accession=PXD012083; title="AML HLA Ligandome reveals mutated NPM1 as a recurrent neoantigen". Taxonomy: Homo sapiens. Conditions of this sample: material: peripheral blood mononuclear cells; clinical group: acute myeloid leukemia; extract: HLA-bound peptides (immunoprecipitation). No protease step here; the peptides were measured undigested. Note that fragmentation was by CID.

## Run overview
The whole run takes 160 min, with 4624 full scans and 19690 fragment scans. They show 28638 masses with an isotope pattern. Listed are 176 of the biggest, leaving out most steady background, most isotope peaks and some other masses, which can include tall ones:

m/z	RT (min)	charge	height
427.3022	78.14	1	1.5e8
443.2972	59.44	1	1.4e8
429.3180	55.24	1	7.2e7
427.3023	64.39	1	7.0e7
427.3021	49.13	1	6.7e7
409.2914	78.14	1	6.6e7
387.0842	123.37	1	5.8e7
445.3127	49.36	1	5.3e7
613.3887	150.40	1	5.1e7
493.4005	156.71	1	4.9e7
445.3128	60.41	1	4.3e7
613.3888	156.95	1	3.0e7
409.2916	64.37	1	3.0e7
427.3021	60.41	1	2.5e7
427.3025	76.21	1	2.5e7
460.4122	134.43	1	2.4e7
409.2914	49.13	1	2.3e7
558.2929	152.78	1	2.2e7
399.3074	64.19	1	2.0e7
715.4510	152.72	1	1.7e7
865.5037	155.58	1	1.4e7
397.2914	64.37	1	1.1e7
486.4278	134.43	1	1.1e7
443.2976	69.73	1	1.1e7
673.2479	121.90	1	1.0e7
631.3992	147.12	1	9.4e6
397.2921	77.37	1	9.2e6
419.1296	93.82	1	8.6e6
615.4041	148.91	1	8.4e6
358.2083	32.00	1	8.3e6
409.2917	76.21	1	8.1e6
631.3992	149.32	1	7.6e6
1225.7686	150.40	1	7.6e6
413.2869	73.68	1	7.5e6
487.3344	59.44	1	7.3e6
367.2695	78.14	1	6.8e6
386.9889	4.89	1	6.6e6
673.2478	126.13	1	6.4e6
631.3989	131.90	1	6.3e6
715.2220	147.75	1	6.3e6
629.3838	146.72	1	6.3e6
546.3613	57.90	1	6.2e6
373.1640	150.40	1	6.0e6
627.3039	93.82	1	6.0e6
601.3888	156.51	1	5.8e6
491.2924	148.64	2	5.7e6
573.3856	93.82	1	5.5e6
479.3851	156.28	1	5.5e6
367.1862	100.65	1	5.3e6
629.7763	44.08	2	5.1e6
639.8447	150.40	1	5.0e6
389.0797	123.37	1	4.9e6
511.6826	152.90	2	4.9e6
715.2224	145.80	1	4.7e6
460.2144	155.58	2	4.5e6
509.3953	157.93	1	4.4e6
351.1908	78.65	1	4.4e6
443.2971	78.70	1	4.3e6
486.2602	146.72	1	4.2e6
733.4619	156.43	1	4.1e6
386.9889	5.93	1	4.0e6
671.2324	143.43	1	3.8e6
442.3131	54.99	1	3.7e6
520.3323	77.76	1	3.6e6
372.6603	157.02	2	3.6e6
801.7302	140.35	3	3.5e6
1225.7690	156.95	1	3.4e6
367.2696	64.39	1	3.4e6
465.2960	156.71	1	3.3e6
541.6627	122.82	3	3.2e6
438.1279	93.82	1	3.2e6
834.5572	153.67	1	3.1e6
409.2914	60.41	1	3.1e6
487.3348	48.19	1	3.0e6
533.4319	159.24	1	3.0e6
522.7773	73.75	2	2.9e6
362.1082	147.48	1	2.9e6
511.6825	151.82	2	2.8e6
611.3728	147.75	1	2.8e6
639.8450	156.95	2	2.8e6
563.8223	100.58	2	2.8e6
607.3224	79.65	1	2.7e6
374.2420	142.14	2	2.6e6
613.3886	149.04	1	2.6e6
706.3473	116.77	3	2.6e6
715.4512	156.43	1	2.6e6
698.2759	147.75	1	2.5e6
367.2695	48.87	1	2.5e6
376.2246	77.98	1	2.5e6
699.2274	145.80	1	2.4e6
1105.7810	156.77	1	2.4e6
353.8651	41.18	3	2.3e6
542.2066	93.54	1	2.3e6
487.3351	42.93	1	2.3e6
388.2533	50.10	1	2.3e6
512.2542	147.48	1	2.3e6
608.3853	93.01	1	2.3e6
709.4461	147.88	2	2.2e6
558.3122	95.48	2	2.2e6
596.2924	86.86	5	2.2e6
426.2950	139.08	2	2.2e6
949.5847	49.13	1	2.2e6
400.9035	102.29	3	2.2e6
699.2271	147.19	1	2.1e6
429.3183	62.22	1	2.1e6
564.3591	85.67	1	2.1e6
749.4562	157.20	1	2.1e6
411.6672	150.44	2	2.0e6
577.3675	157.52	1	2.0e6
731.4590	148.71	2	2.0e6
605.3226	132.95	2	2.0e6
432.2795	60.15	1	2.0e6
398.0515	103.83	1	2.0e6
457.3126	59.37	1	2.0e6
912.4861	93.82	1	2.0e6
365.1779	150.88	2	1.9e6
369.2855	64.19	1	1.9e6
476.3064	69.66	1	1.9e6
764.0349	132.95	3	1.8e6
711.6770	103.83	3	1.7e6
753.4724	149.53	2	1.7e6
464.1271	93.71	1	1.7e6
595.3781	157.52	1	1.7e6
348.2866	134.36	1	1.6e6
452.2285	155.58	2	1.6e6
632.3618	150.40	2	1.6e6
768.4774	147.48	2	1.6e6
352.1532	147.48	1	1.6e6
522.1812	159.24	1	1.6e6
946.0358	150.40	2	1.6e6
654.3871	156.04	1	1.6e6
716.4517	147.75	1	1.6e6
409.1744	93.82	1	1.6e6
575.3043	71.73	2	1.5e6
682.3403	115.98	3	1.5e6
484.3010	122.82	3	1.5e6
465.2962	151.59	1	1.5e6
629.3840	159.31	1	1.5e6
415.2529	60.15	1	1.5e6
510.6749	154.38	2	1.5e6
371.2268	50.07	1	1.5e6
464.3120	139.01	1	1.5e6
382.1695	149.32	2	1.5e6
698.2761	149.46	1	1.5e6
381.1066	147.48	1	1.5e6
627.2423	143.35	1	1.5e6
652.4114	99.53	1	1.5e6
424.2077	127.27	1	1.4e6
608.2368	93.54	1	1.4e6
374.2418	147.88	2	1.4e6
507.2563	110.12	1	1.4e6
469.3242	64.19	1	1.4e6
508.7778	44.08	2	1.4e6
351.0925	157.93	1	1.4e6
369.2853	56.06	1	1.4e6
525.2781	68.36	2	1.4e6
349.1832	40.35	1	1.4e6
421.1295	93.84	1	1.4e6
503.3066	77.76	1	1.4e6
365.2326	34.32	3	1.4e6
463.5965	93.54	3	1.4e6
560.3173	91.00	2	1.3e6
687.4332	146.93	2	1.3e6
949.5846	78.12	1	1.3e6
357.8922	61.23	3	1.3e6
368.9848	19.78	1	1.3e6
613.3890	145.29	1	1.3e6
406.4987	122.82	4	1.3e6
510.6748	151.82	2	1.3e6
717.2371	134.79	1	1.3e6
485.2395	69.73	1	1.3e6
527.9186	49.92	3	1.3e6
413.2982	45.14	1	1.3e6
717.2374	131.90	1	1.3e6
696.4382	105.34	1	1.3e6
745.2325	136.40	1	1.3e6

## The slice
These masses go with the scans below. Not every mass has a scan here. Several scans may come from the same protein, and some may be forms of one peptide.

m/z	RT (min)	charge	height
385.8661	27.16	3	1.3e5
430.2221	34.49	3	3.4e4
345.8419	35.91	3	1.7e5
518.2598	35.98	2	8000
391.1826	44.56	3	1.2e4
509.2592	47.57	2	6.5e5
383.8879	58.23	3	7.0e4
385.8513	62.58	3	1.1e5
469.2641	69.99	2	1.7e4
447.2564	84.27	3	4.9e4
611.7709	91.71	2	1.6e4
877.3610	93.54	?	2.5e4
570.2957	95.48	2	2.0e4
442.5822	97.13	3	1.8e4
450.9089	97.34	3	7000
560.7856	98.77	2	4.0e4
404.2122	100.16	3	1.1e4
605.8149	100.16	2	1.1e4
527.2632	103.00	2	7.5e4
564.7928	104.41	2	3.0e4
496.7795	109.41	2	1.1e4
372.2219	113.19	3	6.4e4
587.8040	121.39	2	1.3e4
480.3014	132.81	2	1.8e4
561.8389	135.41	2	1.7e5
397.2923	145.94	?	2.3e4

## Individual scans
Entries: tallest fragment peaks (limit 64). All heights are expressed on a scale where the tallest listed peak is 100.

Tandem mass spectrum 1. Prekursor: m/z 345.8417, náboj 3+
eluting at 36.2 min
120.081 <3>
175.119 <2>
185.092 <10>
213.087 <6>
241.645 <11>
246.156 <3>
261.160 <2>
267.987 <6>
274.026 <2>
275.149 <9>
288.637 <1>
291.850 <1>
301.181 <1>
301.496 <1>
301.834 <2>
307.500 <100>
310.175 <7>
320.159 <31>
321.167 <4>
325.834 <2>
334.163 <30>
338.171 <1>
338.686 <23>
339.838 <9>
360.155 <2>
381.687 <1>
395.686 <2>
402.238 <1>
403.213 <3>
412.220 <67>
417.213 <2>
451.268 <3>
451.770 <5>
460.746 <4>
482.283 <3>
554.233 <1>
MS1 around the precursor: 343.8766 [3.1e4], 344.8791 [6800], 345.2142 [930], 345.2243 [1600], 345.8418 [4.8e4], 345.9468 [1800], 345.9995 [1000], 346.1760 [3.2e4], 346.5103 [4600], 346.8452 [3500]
Labelled peaks: 120.081 imm(F); 175.119 y1; 185.092 a2; 213.087 b2; 241.645 y4++; 246.156 y2; 275.149 y7+++; 307.500 y8+++; 310.175 y5++; 338.686 y6++; 339.838 precursor-H2O+++; 360.155 b3; 395.686 b7++; 412.220 y7++; 460.746 y8++; 482.283 y4; 554.233 b5
Sequence: DPFGHHVAR
Assignment confidence: 0.99
From: Nucleolar protein 9 (NOP9, Q86U38)

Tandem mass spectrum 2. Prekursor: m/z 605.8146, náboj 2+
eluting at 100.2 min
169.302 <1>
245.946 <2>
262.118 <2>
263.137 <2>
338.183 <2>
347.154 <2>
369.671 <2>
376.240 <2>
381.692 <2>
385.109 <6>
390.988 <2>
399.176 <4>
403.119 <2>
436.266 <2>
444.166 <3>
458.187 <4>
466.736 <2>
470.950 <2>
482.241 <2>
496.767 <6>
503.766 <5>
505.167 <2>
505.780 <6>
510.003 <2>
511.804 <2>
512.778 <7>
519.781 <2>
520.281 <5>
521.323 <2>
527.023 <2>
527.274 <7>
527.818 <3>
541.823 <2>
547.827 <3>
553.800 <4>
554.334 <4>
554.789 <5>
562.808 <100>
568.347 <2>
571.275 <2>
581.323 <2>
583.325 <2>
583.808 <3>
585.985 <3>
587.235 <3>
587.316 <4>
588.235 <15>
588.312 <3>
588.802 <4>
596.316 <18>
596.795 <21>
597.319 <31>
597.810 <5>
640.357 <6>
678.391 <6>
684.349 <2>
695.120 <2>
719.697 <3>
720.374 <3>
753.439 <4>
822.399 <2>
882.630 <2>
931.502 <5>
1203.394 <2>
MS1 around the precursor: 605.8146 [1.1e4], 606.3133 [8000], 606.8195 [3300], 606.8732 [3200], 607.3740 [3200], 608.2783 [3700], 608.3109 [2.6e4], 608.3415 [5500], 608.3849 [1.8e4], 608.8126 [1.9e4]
Labelled peaks: 262.118 y2; 399.176 y3; 458.187 b4; 496.767 y8-H2O++; 503.766 b9++; 505.780 y8++; 527.274 y4; 571.275 b5; 640.357 y5; 684.349 b6; 753.439 y6; 931.502 b8-H2O
Sequence: AEEQLLKHGW
Assignment confidence: 0.90
From: G patch domain-containing protein 4 (GPATCH4, Q5T3I0)

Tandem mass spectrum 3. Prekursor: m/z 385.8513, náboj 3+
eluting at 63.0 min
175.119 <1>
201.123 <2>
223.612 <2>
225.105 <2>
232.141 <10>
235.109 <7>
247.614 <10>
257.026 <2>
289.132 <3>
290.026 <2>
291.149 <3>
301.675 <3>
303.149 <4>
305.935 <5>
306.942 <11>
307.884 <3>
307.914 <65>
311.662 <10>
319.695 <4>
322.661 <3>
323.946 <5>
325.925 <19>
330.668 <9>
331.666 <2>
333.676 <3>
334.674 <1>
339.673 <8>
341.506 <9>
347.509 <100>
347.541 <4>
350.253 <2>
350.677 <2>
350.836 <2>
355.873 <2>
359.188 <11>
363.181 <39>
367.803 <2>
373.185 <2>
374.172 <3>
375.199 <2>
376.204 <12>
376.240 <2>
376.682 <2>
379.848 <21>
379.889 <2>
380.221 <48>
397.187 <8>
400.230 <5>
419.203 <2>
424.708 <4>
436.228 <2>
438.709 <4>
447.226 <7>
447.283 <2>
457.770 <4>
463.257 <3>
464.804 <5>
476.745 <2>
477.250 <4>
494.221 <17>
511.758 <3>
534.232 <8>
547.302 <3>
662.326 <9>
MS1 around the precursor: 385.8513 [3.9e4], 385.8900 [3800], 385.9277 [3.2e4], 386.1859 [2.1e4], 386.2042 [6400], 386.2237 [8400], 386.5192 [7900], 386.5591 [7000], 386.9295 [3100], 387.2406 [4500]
Labelled peaks: 175.119 y1; 232.141 y2; 235.109 a2; 247.614 y4++; 303.149 y5-NH3++; 311.662 y5++; 322.661 b5-H2O++; 331.666 b5++; 347.509 y8+++; 363.181 y3; 379.848 precursor-H2O+++; 397.187 b6++; 400.230 internal RDK; 419.203 b3; 438.709 y7-NH3++; 447.226 y7++; 494.221 y4; 511.758 y8-H2O++; 534.232 b4; 547.302 internal FRDK; 662.326 b5
Sequence: DFRDKMMGR
Assignment confidence: 0.99
From: YLP motif-containing protein 1 (YLPM1, P49750)

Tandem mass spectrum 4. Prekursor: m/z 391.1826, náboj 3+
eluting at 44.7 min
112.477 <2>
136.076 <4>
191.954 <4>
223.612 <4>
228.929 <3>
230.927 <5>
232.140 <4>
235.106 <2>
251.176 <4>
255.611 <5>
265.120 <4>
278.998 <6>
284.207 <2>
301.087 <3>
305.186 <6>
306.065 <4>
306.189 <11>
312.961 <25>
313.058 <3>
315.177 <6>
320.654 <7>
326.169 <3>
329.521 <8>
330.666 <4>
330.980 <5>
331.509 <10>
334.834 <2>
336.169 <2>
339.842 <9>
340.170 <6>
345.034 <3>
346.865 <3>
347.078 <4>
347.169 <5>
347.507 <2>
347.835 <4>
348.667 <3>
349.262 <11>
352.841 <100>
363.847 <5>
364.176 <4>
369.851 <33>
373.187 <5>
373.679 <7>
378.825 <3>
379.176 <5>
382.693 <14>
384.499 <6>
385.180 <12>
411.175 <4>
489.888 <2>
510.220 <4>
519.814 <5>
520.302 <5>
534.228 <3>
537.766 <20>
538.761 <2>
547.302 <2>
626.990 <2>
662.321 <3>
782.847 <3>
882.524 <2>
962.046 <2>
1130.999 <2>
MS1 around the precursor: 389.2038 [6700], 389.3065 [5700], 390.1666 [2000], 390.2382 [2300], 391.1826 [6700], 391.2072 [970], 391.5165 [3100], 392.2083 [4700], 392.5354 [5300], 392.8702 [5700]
Compared with scan 3, this peptide measures about 15.99 Da heavier. Recurring here: that scan's b4, b5 and y2. Shifted by that mass, divided by the ion's charge: scan 3's y3 to 379.176, y4 to 510.220, y4++ to 255.611, y8+++ to 352.841.
Labelled peaks: 223.612 y4-CH4SO++; 232.140 y2; 235.106 a2; 255.611 y4++; 315.177 y3-CH4SO; 352.841 y8+++; 369.851 precursor-CH4SO+++; 379.176 y3; 385.180 precursor-H2O+++; 510.220 y4; 534.228 b4; 662.321 b5
Sequence: DFRDKMM(ox)GR
Assignment confidence: 0.85
From: YLP motif-containing protein 1 (YLPM1, P49750)

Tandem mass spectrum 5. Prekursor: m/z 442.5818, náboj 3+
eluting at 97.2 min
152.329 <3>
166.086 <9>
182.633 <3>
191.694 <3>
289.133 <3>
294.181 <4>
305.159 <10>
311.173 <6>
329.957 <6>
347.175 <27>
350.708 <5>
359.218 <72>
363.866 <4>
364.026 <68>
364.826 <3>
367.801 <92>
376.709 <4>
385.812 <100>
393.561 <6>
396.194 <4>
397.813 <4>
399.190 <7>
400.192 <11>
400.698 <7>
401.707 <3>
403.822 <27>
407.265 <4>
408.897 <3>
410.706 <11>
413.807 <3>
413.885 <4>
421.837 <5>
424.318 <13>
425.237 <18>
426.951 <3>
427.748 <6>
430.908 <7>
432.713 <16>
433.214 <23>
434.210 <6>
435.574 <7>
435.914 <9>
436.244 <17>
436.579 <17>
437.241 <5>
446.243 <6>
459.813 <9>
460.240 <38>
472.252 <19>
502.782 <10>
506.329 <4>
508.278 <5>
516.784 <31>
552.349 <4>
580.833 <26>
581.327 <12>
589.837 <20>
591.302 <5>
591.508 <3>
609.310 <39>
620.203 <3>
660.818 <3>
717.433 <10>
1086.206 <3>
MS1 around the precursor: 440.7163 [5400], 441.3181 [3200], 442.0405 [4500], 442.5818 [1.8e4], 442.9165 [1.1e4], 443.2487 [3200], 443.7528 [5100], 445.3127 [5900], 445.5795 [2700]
Labelled peaks: 166.086 y1; 294.181 y2; 305.159 b5++; 311.173 internal PNV; 350.708 y6-NH3++; 359.218 y6++; 407.265 y3; 410.706 b7++; 427.748 y7++; 436.579 precursor-H2O+++; 460.240 b8++; 472.252 b4; 506.329 y4; 516.784 b9++; 552.349 internal PNVLK; 580.833 b10++; 591.302 b5-H2O; 609.310 b5; 717.433 y6
Sequence: RSLDHPNVLKF
Assignment confidence: 0.99
From: LIM domain kinase 2 (LIMK2, P53671)

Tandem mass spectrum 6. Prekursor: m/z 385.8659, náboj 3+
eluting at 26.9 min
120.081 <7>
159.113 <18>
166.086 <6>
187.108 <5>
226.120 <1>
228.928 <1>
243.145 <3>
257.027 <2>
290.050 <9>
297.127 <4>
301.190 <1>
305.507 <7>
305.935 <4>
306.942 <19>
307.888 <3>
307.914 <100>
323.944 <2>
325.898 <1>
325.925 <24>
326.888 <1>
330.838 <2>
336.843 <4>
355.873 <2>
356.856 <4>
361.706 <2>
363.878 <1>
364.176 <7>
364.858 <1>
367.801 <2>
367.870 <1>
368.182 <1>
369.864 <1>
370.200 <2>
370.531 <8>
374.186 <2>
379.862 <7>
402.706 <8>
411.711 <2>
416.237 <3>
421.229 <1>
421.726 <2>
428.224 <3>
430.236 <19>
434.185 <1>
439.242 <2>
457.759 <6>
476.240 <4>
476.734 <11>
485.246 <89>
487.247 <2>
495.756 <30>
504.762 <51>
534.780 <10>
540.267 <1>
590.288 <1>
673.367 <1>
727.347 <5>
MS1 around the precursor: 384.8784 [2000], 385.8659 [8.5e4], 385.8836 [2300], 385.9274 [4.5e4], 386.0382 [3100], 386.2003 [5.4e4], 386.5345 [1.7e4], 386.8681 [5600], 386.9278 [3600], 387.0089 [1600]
Labelled peaks: 120.081 imm(F); 159.113 a2; 166.086 y1; 187.108 b2; 243.145 internal NK; 297.127 y2; 356.856 y8+++; 361.706 b6++; 364.176 y5++; 379.862 precursor-H2O+++; 421.229 b7-H2O++; 421.726 b7-NH3++; 428.224 y6++; 430.236 b7++; 434.185 y3; 476.734 y7-NH3++; 485.246 y7++; 487.247 b8-NH3++; 495.756 b8++; 534.780 y8++; 590.288 y4; 727.347 y5
Sequence: SVNKHRHMF
Assignment confidence: 0.99
From: Phospholipase ABHD3 (ABHD3, Q8WU67)

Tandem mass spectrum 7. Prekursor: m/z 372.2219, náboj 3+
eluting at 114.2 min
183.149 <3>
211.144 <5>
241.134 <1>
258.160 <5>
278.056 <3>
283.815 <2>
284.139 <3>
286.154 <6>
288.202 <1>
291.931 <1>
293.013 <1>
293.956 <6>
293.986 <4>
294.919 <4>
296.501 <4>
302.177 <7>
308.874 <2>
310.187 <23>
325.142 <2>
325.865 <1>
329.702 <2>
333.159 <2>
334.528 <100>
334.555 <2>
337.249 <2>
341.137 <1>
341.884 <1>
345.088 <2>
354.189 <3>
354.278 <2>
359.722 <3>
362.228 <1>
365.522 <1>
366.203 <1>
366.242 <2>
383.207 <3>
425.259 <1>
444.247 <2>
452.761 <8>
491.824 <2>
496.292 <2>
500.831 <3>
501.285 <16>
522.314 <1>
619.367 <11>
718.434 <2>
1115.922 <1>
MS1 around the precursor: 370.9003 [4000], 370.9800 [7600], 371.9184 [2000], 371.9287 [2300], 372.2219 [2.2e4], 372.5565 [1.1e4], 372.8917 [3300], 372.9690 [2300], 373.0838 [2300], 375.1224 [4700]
Labelled peaks: 183.149 a2; 211.144 b2; 288.202 y2; 302.177 y7+++; 310.187 y5++; 334.528 y8+++; 359.722 y6++; 383.207 internal PWV; 425.259 y3; 444.247 y7-NH3++; 452.761 y7++; 496.292 b4; 501.285 y8++; 522.314 y4; 619.367 y5; 718.434 y6
Sequence: LPWVPPHLR
Assignment confidence: 0.99
From: Coiled-coil domain-containing protein 22 (CCDC22, O60826)

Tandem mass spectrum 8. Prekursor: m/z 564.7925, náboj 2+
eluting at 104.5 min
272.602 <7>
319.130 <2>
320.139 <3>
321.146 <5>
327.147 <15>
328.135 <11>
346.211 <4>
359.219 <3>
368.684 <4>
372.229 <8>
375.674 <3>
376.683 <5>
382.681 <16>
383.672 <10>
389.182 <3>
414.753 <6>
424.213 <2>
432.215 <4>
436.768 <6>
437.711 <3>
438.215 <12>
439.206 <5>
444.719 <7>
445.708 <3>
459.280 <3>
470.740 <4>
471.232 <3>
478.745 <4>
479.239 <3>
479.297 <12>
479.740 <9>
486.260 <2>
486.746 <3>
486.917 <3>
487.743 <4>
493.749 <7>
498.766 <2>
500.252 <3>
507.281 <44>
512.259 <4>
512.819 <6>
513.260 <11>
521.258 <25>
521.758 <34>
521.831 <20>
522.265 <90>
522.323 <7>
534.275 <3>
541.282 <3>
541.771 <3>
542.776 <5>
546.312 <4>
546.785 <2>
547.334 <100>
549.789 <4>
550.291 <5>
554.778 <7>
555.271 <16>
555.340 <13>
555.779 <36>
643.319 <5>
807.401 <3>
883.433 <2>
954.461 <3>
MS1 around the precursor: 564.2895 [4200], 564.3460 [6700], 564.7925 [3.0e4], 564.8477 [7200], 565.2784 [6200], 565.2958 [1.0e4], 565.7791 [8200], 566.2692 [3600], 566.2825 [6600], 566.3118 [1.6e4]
Labelled peaks: 486.260 b4; 498.766 y8-NH3++; 507.281 y8++; 555.779 precursor-H2O++; 643.319 y5; 807.401 b7; 883.433 y7-NH3; 954.461 b8
Sequence: DLTRSFSFR
Assignment confidence: 0.90
From: GMP reductase 2 (GMPR2, Q9P2T1)

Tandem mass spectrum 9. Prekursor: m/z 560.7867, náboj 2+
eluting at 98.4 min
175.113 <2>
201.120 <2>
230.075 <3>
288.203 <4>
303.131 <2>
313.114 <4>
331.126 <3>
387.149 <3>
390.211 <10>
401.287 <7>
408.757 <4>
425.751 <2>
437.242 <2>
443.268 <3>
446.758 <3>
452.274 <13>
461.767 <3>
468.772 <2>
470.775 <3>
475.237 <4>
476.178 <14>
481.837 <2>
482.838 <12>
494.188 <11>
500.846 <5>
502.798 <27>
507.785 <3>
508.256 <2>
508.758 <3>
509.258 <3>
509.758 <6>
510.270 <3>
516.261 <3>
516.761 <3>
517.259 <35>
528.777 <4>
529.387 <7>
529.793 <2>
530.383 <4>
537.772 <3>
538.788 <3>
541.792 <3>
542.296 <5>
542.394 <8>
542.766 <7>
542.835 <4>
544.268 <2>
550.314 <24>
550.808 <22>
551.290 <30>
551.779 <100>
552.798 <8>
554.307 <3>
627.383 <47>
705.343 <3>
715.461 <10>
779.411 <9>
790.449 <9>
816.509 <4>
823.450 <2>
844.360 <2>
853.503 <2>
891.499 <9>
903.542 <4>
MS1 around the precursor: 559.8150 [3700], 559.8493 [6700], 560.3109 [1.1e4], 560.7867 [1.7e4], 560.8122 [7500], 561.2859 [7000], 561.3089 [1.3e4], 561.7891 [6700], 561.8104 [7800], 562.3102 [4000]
Labelled peaks: 230.075 b2; 288.203 y2; 303.131 a3; 313.114 b3-H2O; 331.126 b3; 401.287 y3; 437.242 y7-H2O++; 476.178 b4-H2O; 494.188 b4; 551.779 precursor-H2O++; 627.383 y5; 790.449 y6; 891.499 y7
Sequence: DNTYPEILR
Assignment confidence: 0.99
From: ATP-dependent RNA helicase DHX15 (DHX15, O43143)

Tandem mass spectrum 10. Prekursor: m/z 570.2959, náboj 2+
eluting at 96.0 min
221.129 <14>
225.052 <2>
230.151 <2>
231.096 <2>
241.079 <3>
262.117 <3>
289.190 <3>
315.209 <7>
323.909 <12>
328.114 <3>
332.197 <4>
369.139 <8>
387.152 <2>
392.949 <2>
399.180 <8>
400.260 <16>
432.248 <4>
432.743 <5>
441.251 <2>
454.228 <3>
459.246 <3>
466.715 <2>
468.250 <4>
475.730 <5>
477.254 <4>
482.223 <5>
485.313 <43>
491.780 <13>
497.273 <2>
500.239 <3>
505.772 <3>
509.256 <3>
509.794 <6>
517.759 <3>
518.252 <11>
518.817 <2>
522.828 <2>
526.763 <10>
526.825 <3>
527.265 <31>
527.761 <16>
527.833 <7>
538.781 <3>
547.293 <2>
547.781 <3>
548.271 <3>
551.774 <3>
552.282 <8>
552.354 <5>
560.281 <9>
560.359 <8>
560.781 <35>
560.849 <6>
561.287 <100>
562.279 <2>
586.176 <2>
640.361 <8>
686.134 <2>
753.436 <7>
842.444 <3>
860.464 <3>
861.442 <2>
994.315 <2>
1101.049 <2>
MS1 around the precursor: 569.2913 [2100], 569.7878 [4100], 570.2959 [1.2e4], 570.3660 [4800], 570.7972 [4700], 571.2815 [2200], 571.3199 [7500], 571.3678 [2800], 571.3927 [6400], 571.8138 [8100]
Relative to scan 2, the neutral mass is about 71.04 Da lighter. Shared peaks include scan 2's y2, y3, y4, y5, y6 and y8++. Shifted by that mass, divided by the ion's charge: that scan's b4 to 387.152 (b3 here), b5 to 500.239 (b4 here), b9++ to 468.250 (b8++ here).
Labelled peaks: 231.096 a2; 241.079 b2-H2O; 262.117 y2; 369.139 b3-H2O; 387.152 b3; 399.180 y3; 432.743 y7-NH3++; 441.251 y7++; 459.246 b8-H2O++; 468.250 b8++; 482.223 b4-H2O; 500.239 b4; 505.772 y8++; 509.256 y4-H2O; 527.265 y4; 561.287 precursor-H2O++; 640.361 y5; 753.436 y6; 860.464 b7-H2O; 861.442 b7-NH3
Sequence: EEQLLKHGW
Assignment confidence: 0.99
From: G patch domain-containing protein 4 (GPATCH4, Q5T3I0)

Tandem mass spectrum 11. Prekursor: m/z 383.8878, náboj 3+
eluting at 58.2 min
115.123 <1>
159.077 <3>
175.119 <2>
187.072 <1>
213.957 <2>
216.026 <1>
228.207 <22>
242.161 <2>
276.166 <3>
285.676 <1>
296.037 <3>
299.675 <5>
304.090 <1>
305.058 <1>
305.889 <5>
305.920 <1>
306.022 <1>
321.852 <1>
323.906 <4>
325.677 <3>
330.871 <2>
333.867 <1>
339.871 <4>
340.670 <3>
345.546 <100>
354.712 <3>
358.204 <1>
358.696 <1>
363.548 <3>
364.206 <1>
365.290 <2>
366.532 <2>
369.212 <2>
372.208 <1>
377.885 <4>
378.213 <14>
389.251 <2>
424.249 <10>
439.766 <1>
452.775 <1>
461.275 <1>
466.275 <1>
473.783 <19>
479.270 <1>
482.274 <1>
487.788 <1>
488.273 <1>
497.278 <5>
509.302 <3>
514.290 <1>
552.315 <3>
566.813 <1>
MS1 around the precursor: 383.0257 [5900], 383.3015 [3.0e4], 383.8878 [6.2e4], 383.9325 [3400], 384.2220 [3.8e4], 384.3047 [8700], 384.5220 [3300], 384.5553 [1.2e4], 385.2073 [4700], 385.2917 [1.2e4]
Labelled peaks: 159.077 a2; 175.119 y1; 187.072 b2; 276.166 y2; 299.675 b5++; 345.546 y8+++; 354.712 y5++; 377.885 precursor-H2O+++; 378.213 precursor-NH3+++; 389.251 y3; 424.249 y6-NH3++; 473.783 y7-NH3++; 479.270 b8-H2O++; 488.273 b8++; 509.302 y8-NH3++; 552.315 y4
Sequence: DAVRRYLTR
Assignment confidence: 0.99
From: General transcription factor IIF subunit 1 (GTF2F1, P35269)

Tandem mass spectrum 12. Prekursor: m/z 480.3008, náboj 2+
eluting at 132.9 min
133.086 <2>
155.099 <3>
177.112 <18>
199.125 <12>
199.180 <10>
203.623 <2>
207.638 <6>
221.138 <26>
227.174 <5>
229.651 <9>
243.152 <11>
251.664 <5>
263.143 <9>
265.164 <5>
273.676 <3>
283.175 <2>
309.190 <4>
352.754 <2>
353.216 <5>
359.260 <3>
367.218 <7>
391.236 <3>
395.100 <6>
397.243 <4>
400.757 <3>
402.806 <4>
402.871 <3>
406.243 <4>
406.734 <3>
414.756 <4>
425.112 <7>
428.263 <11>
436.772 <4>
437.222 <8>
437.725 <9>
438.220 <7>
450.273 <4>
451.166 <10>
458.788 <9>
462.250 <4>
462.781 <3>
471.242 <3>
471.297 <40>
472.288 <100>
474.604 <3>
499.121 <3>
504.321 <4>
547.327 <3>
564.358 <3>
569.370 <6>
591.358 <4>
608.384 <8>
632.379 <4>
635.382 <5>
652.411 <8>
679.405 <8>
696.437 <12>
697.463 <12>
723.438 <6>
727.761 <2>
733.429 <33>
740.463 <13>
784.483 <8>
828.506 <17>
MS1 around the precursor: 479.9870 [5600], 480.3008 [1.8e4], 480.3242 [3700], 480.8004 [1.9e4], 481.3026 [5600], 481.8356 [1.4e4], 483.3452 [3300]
Labelled peaks: 199.180 a2; 227.174 b2; 263.143 y2; 367.218 y6++; 391.236 y3; 406.243 b7-NH3++; 414.756 b7++; 471.297 precursor-H2O++; 504.321 y4; 569.370 b5; 632.379 y5; 697.463 b6; 733.429 y6; 828.506 b7
Sequence: LITQLKML
Assignment confidence: 0.99
From: ATP synthase F(0) complex subunit 8 (MT-ATP8, P03928)

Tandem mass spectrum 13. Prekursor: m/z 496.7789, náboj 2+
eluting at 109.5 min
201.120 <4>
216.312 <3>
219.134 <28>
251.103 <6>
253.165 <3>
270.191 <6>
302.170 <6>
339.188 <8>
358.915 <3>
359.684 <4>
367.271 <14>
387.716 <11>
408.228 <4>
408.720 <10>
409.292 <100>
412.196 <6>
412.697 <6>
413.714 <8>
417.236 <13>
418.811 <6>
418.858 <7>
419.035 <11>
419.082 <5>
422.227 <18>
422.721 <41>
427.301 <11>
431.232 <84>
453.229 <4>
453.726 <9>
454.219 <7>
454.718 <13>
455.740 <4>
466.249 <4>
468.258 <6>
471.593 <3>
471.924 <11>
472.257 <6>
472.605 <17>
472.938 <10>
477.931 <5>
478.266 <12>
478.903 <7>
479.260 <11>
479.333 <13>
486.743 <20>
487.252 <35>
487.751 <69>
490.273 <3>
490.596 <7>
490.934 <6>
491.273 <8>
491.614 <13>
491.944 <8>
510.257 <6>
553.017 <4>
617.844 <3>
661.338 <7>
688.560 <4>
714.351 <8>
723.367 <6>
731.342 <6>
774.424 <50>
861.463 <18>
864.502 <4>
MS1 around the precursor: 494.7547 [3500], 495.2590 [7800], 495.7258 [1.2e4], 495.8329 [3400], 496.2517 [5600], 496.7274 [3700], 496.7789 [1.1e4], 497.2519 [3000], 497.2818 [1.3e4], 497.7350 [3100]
Labelled peaks: 201.120 y2-H2O; 219.134 y2; 253.165 b2-NH3; 270.191 b2; 387.716 b7++; 422.227 b8-H2O++; 422.721 b8-NH3++; 431.232 b8++; 490.273 b4; 661.338 b6; 723.367 y7; 774.424 b7; 861.463 b8
Sequence: LRYGGNLSL
Assignment confidence: 0.98
From: DDB1- and CUL4-associated factor 5 (DCAF5, Q96JK2)

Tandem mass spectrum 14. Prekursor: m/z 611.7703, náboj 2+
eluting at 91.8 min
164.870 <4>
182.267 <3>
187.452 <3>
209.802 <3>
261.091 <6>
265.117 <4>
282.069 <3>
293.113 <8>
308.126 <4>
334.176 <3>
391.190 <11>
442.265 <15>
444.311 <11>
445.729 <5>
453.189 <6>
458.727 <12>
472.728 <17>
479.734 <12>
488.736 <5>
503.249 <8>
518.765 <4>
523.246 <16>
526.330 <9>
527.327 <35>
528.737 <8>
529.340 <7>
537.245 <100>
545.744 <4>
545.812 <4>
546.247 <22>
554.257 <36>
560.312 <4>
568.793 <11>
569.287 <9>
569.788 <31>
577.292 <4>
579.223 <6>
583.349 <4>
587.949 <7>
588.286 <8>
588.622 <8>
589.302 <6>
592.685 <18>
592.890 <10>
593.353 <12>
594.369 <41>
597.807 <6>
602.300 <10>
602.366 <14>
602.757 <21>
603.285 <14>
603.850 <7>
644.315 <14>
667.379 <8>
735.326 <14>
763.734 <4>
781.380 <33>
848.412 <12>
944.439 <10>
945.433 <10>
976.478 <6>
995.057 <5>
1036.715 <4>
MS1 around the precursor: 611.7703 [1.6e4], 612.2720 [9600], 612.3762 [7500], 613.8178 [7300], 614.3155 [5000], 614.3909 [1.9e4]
Labelled peaks: 261.091 y2-H2O; 265.117 internal YE-CO; 293.113 internal YE; 391.190 b6++; 472.728 b7++; 479.734 y7-H2O++; 488.736 y7++; 528.737 b8-NH3++; 537.245 b8++; 545.744 y8-NH3++; 554.257 y8++; 579.223 y4; 602.757 precursor-H2O++; 644.315 b5; 735.326 y5; 781.380 b6; 848.412 y6; 944.439 b7; 976.478 y7
Sequence: DMQLRHYEM
Assignment confidence: 0.99
From: YLP motif-containing protein 1 (YLPM1, P49750)

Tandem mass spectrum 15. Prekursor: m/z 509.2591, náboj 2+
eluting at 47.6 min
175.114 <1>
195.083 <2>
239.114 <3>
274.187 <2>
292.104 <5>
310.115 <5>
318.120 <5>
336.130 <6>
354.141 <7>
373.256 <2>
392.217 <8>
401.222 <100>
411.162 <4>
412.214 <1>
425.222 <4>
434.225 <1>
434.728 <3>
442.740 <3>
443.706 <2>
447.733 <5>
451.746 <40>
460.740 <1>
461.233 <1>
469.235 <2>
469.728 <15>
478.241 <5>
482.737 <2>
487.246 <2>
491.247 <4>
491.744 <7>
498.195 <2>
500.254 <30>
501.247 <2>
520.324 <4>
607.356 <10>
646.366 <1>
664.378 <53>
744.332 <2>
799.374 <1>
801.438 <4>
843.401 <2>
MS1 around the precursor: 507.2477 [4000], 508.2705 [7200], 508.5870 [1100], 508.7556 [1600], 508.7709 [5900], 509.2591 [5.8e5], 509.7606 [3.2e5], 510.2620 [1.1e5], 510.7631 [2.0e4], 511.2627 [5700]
Labelled peaks: 239.114 internal TH; 274.187 y2; 336.130 b3-H2O; 354.141 b3; 373.256 y3; 392.217 y7-H2O++; 401.222 y7++; 411.162 b4; 442.740 y8-H2O++; 451.746 y8++; 498.195 b5; 500.254 precursor-H2O++; 520.324 y4; 607.356 y5; 646.366 y6-H2O; 664.378 y6; 744.332 b7; 801.438 y7; 843.401 b8
Sequence: DTHGSFVVR
Assignment confidence: 0.99
From: Nucleolar protein 9 (NOP9, Q86U38)

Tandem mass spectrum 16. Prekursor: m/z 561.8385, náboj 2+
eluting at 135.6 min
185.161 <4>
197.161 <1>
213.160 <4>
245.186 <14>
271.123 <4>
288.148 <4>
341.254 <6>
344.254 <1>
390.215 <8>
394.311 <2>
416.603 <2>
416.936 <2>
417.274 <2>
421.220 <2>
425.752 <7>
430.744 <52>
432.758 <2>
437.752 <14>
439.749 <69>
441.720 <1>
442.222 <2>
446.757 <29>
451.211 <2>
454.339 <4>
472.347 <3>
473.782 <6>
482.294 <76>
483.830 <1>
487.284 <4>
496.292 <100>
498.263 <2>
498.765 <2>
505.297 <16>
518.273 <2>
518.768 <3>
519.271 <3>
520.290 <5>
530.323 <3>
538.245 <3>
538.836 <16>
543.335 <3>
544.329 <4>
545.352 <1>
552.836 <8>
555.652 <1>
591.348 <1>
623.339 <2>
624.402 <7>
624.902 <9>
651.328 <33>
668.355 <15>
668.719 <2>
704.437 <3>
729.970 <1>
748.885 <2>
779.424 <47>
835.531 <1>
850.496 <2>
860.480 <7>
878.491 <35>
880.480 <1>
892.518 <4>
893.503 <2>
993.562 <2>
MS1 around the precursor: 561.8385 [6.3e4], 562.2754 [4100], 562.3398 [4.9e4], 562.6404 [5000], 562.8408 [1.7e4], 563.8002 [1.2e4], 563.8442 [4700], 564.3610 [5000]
Labelled peaks: 213.160 internal VL; 245.186 y2; 271.123 b2-NH3; 288.148 b2; 341.254 internal LKV; 344.254 y3; 390.215 b6++; 430.744 b7-H2O++; 439.749 b7++; 451.211 b3; 454.339 y4-H2O; 472.347 y4; 487.284 b8-H2O++; 496.292 b8++; 520.290 internal RYSL; 538.245 b4; 552.836 precursor-H2O++; 651.328 b5; 779.424 b6; 835.531 y7; 850.496 a7; 860.480 b7-H2O; 878.491 b7
Sequence: MRYSLKVLL
Assignment confidence: 0.99
From: Carnitine O-palmitoyltransferase 1, liver isoform (CPT1A, P50416)

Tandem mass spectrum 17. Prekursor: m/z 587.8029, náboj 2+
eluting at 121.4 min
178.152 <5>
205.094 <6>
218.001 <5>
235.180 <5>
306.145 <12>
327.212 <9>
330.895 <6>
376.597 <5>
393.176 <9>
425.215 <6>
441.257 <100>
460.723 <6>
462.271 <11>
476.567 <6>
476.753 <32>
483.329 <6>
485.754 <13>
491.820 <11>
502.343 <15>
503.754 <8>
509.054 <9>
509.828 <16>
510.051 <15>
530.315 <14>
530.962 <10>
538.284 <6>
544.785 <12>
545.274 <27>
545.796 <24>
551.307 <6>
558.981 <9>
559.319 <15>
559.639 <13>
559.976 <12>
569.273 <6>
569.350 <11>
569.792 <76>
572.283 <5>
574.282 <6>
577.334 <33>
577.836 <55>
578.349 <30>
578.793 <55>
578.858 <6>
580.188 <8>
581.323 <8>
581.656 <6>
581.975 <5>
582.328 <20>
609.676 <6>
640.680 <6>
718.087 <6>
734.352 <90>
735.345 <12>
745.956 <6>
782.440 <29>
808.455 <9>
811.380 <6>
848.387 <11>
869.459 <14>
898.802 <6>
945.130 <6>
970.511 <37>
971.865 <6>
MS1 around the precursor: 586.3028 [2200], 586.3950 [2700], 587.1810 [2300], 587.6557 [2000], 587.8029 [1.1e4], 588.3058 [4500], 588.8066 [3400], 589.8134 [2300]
Labelled peaks: 205.094 y1; 306.145 y2; 327.212 b3; 393.176 y3; 441.257 b4; 476.753 b9-H2O++; 485.754 b9++; 578.793 precursor-H2O++; 734.352 y6; 782.440 b7; 848.387 y7; 869.459 b8; 970.511 b9
Sequence: RVANPPFSTW
Assignment confidence: 0.99
From: Interleukin-3 receptor subunit alpha (IL3RA, P26951)

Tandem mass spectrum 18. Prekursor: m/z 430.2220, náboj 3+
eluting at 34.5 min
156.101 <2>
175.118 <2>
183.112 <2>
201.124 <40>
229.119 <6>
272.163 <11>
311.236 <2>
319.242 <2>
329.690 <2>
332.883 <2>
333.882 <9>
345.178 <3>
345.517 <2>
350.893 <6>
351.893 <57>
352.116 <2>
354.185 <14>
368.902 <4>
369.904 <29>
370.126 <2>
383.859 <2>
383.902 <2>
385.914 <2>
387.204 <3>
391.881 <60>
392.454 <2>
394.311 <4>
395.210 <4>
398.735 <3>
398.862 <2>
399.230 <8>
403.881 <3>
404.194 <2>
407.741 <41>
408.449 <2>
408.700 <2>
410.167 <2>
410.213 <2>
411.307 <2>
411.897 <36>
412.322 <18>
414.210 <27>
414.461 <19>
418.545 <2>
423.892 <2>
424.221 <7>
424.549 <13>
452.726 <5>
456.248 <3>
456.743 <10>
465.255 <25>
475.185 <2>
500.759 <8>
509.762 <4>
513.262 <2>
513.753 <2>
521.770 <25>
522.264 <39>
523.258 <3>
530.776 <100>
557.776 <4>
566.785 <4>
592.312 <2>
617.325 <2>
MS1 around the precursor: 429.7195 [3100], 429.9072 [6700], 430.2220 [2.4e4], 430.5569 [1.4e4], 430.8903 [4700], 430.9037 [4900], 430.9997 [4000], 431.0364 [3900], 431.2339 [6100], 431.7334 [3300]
Labelled peaks: 175.118 y1; 201.124 a2; 229.119 b2; 354.185 y8+++; 391.881 y9+++; 399.230 y6-NH3++; 407.741 y6++; 424.221 precursor-H2O+++; 424.549 precursor-NH3+++; 456.248 y7-H2O++; 456.743 y7-NH3++; 465.255 y7++; 475.185 b4; 521.770 y8-H2O++; 522.264 y8-NH3++; 530.776 y8++; 557.776 b9++
Sequence: DIMDAQRRQR
Assignment confidence: 0.90
From: Signal recognition particle receptor subunit alpha (SRPRA, P08240)

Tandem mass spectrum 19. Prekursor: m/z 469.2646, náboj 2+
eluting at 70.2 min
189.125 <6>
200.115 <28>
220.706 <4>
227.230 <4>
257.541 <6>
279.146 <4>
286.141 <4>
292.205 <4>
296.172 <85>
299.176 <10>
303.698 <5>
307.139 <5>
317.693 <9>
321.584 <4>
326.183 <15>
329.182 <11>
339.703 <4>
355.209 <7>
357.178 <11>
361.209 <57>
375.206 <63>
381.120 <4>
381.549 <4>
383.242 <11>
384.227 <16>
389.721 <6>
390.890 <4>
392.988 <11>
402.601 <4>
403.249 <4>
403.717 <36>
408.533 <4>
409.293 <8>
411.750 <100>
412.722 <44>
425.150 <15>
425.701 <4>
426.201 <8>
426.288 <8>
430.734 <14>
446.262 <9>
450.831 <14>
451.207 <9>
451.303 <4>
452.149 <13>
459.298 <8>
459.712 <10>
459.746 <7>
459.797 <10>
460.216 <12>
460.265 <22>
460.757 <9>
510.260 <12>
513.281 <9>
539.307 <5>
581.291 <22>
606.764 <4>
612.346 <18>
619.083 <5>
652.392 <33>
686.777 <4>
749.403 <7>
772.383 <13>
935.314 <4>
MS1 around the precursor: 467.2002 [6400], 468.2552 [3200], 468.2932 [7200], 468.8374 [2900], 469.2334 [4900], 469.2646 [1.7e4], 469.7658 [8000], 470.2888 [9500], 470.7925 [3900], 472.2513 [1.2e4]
Labelled peaks: 189.125 y2; 286.141 b3; 326.183 y3; 329.182 a4; 357.178 b4; 375.206 b7++; 383.242 y7++; 403.717 b8++; 411.750 y8++; 460.265 precursor-H2O++; 460.757 precursor-NH3++; 513.281 b5; 612.346 b6; 652.392 y6; 749.403 b7
Sequence: DGIARVHGL
Assignment confidence: 0.99
From: ATP synthase F(1) complex subunit alpha, mitochondrial (ATP5F1A, P25705)

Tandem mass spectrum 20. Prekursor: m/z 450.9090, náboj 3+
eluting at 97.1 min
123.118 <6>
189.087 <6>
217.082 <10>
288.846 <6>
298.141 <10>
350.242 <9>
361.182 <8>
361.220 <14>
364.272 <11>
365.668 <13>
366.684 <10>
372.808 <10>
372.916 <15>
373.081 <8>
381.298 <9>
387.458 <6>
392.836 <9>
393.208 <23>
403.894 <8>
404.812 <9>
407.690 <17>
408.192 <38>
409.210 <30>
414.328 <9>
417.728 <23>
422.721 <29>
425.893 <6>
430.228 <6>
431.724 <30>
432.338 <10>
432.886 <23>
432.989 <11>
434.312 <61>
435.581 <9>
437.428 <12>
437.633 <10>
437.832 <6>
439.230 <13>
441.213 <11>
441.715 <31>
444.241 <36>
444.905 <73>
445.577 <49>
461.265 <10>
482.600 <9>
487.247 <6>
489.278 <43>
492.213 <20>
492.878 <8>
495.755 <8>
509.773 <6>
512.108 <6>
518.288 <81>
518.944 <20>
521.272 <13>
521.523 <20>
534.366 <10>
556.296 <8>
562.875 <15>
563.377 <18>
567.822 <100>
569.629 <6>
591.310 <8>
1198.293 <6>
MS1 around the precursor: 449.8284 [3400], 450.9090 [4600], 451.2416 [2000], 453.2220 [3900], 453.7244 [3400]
Labelled peaks: 189.087 a2; 217.082 b2; 298.141 b3-H2O; 361.220 y3; 422.721 b7-H2O++; 431.724 b7++; 444.905 precursor-H2O+++; 461.265 y7++; 489.278 y4; 495.755 b8++; 509.773 y8-NH3++; 518.288 y8++; 567.822 y9++
Sequence: DTVNRYLQSVR
Assignment confidence: 0.99
From: Carnitine O-palmitoyltransferase 1, liver isoform (CPT1A, P50416)

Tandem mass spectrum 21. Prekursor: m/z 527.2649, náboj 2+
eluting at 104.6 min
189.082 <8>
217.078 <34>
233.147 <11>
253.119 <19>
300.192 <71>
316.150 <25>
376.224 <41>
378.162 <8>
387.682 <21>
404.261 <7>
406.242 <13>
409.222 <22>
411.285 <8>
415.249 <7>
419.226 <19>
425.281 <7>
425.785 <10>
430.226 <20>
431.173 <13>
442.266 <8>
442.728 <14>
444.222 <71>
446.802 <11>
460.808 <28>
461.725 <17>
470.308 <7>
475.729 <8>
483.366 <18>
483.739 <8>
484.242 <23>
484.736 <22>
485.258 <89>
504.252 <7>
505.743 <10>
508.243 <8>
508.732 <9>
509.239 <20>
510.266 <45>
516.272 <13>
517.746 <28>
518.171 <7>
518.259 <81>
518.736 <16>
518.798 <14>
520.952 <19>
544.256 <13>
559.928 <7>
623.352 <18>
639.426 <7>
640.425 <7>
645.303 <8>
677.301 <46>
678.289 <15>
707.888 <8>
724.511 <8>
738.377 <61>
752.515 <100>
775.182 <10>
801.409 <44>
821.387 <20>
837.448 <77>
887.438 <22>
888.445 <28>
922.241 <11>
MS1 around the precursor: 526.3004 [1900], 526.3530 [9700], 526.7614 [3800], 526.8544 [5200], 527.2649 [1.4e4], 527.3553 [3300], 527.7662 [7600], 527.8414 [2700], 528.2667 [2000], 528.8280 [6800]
Labelled peaks: 217.078 b2; 253.119 y2; 316.150 b3; 409.222 y3; 419.226 y7++; 431.173 b4; 483.739 y8++; 510.266 y4; 518.259 precursor-H2O++; 544.256 b5; 623.352 y5; 645.303 b6; 738.377 y6; 801.409 b7; 837.448 y7; 888.445 b8
Sequence: SEVDLTRSF
Assignment confidence: 0.99
From: GMP reductase 2 (GMPR2, Q9P2T1)

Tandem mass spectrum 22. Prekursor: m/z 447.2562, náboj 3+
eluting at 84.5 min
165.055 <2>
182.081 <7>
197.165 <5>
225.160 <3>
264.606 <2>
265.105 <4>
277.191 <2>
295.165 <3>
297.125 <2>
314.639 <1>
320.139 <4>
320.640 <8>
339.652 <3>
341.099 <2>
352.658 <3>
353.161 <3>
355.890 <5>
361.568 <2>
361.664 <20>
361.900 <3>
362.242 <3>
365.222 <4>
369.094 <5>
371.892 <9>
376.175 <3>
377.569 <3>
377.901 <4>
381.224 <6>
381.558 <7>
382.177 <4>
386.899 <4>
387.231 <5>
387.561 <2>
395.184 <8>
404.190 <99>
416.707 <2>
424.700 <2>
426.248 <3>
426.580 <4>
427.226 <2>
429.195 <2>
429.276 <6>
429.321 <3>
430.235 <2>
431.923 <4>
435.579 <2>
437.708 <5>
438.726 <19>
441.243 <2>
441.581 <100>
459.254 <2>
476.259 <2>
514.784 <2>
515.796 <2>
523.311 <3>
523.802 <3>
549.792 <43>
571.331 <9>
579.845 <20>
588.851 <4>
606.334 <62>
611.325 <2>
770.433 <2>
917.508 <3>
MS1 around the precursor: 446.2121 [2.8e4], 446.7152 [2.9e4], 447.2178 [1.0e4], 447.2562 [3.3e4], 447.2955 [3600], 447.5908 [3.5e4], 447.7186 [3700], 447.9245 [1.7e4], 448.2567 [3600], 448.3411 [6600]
Labelled peaks: 182.081 y1; 225.160 b2-NH3; 295.165 y2; 441.581 precursor-NH3+++; 476.259 y8++; 514.784 b9-NH3++; 549.792 y9++; 571.331 b10-NH3++; 579.845 b10++; 606.334 y10++
Sequence: KIFSGRKPMLY
Assignment confidence: 0.99
From: Carnitine O-palmitoyltransferase 1, liver isoform (CPT1A, P50416)

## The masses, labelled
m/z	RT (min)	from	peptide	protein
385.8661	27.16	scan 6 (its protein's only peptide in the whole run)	SVNKHRHMF	ABHD3 (rests on one peptide)
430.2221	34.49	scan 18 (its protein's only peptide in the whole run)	DIMDAQRRQR	SRPRA (rests on one peptide)
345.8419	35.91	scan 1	DPFGHHVAR	NOP9
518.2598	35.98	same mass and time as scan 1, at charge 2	DPFGHHVAR	NOP9
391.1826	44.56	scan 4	DFRDKMM(ox)GR	YLPM1
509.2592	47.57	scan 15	DTHGSFVVR	NOP9
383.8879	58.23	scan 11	DAVRRYLTR	GTF2F1
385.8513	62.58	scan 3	DFRDKMMGR	YLPM1
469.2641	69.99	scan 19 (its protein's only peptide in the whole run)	DGIARVHGL	ATP5F1A (rests on one peptide)
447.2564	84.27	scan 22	KIFSGRKPMLY	CPT1A
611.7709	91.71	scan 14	DMQLRHYEM	YLPM1
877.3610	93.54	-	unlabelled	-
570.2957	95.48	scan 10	EEQLLKHGW	GPATCH4
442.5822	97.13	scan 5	RSLDHPNVLKF	LIMK2
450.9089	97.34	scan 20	DTVNRYLQSVR	CPT1A
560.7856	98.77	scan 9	DNTYPEILR	DHX15
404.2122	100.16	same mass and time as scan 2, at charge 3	AEEQLLKHGW	GPATCH4
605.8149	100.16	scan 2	AEEQLLKHGW	GPATCH4
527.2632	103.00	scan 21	SEVDLTRSF	GMPR2
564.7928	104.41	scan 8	DLTRSFSFR	GMPR2
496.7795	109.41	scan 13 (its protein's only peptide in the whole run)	LRYGGNLSL	DCAF5 (rests on one peptide)
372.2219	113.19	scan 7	LPWVPPHLR	CCDC22
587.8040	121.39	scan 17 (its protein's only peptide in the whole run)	RVANPPFSTW	IL3RA (rests on one peptide)
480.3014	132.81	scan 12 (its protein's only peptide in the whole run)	LITQLKML	MT-ATP8 (rests on one peptide)
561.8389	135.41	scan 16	MRYSLKVLL	CPT1A
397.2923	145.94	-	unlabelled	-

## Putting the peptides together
- Scans 1 and 15: 2 peptides of Nucleolar protein 9 (NOP9, Q86U38). These scans cover residues 200-208 and 594-602 of its 636 residues.
- Scans 2 and 10: 2 peptides of G patch domain-containing protein 4 (GPATCH4, Q5T3I0). These scans cover residues 15-24 of its 446 residues.
- Scans 3, 4 and 14: 2 peptides of YLP motif-containing protein 1 (YLPM1, P49750). These scans cover residues 435-443 and 1056-1064 of its 2146 residues.
- Scans 8 and 21: 2 peptides of GMP reductase 2 (GMPR2, Q9P2T1). These scans cover residues 28-39 of its 348 residues.
- Scans 16, 20 and 22: 3 peptides of Carnitine O-palmitoyltransferase 1, liver isoform (CPT1A, P50416). These scans cover residues 122-130, 155-165 and 181-191 of its 773 residues.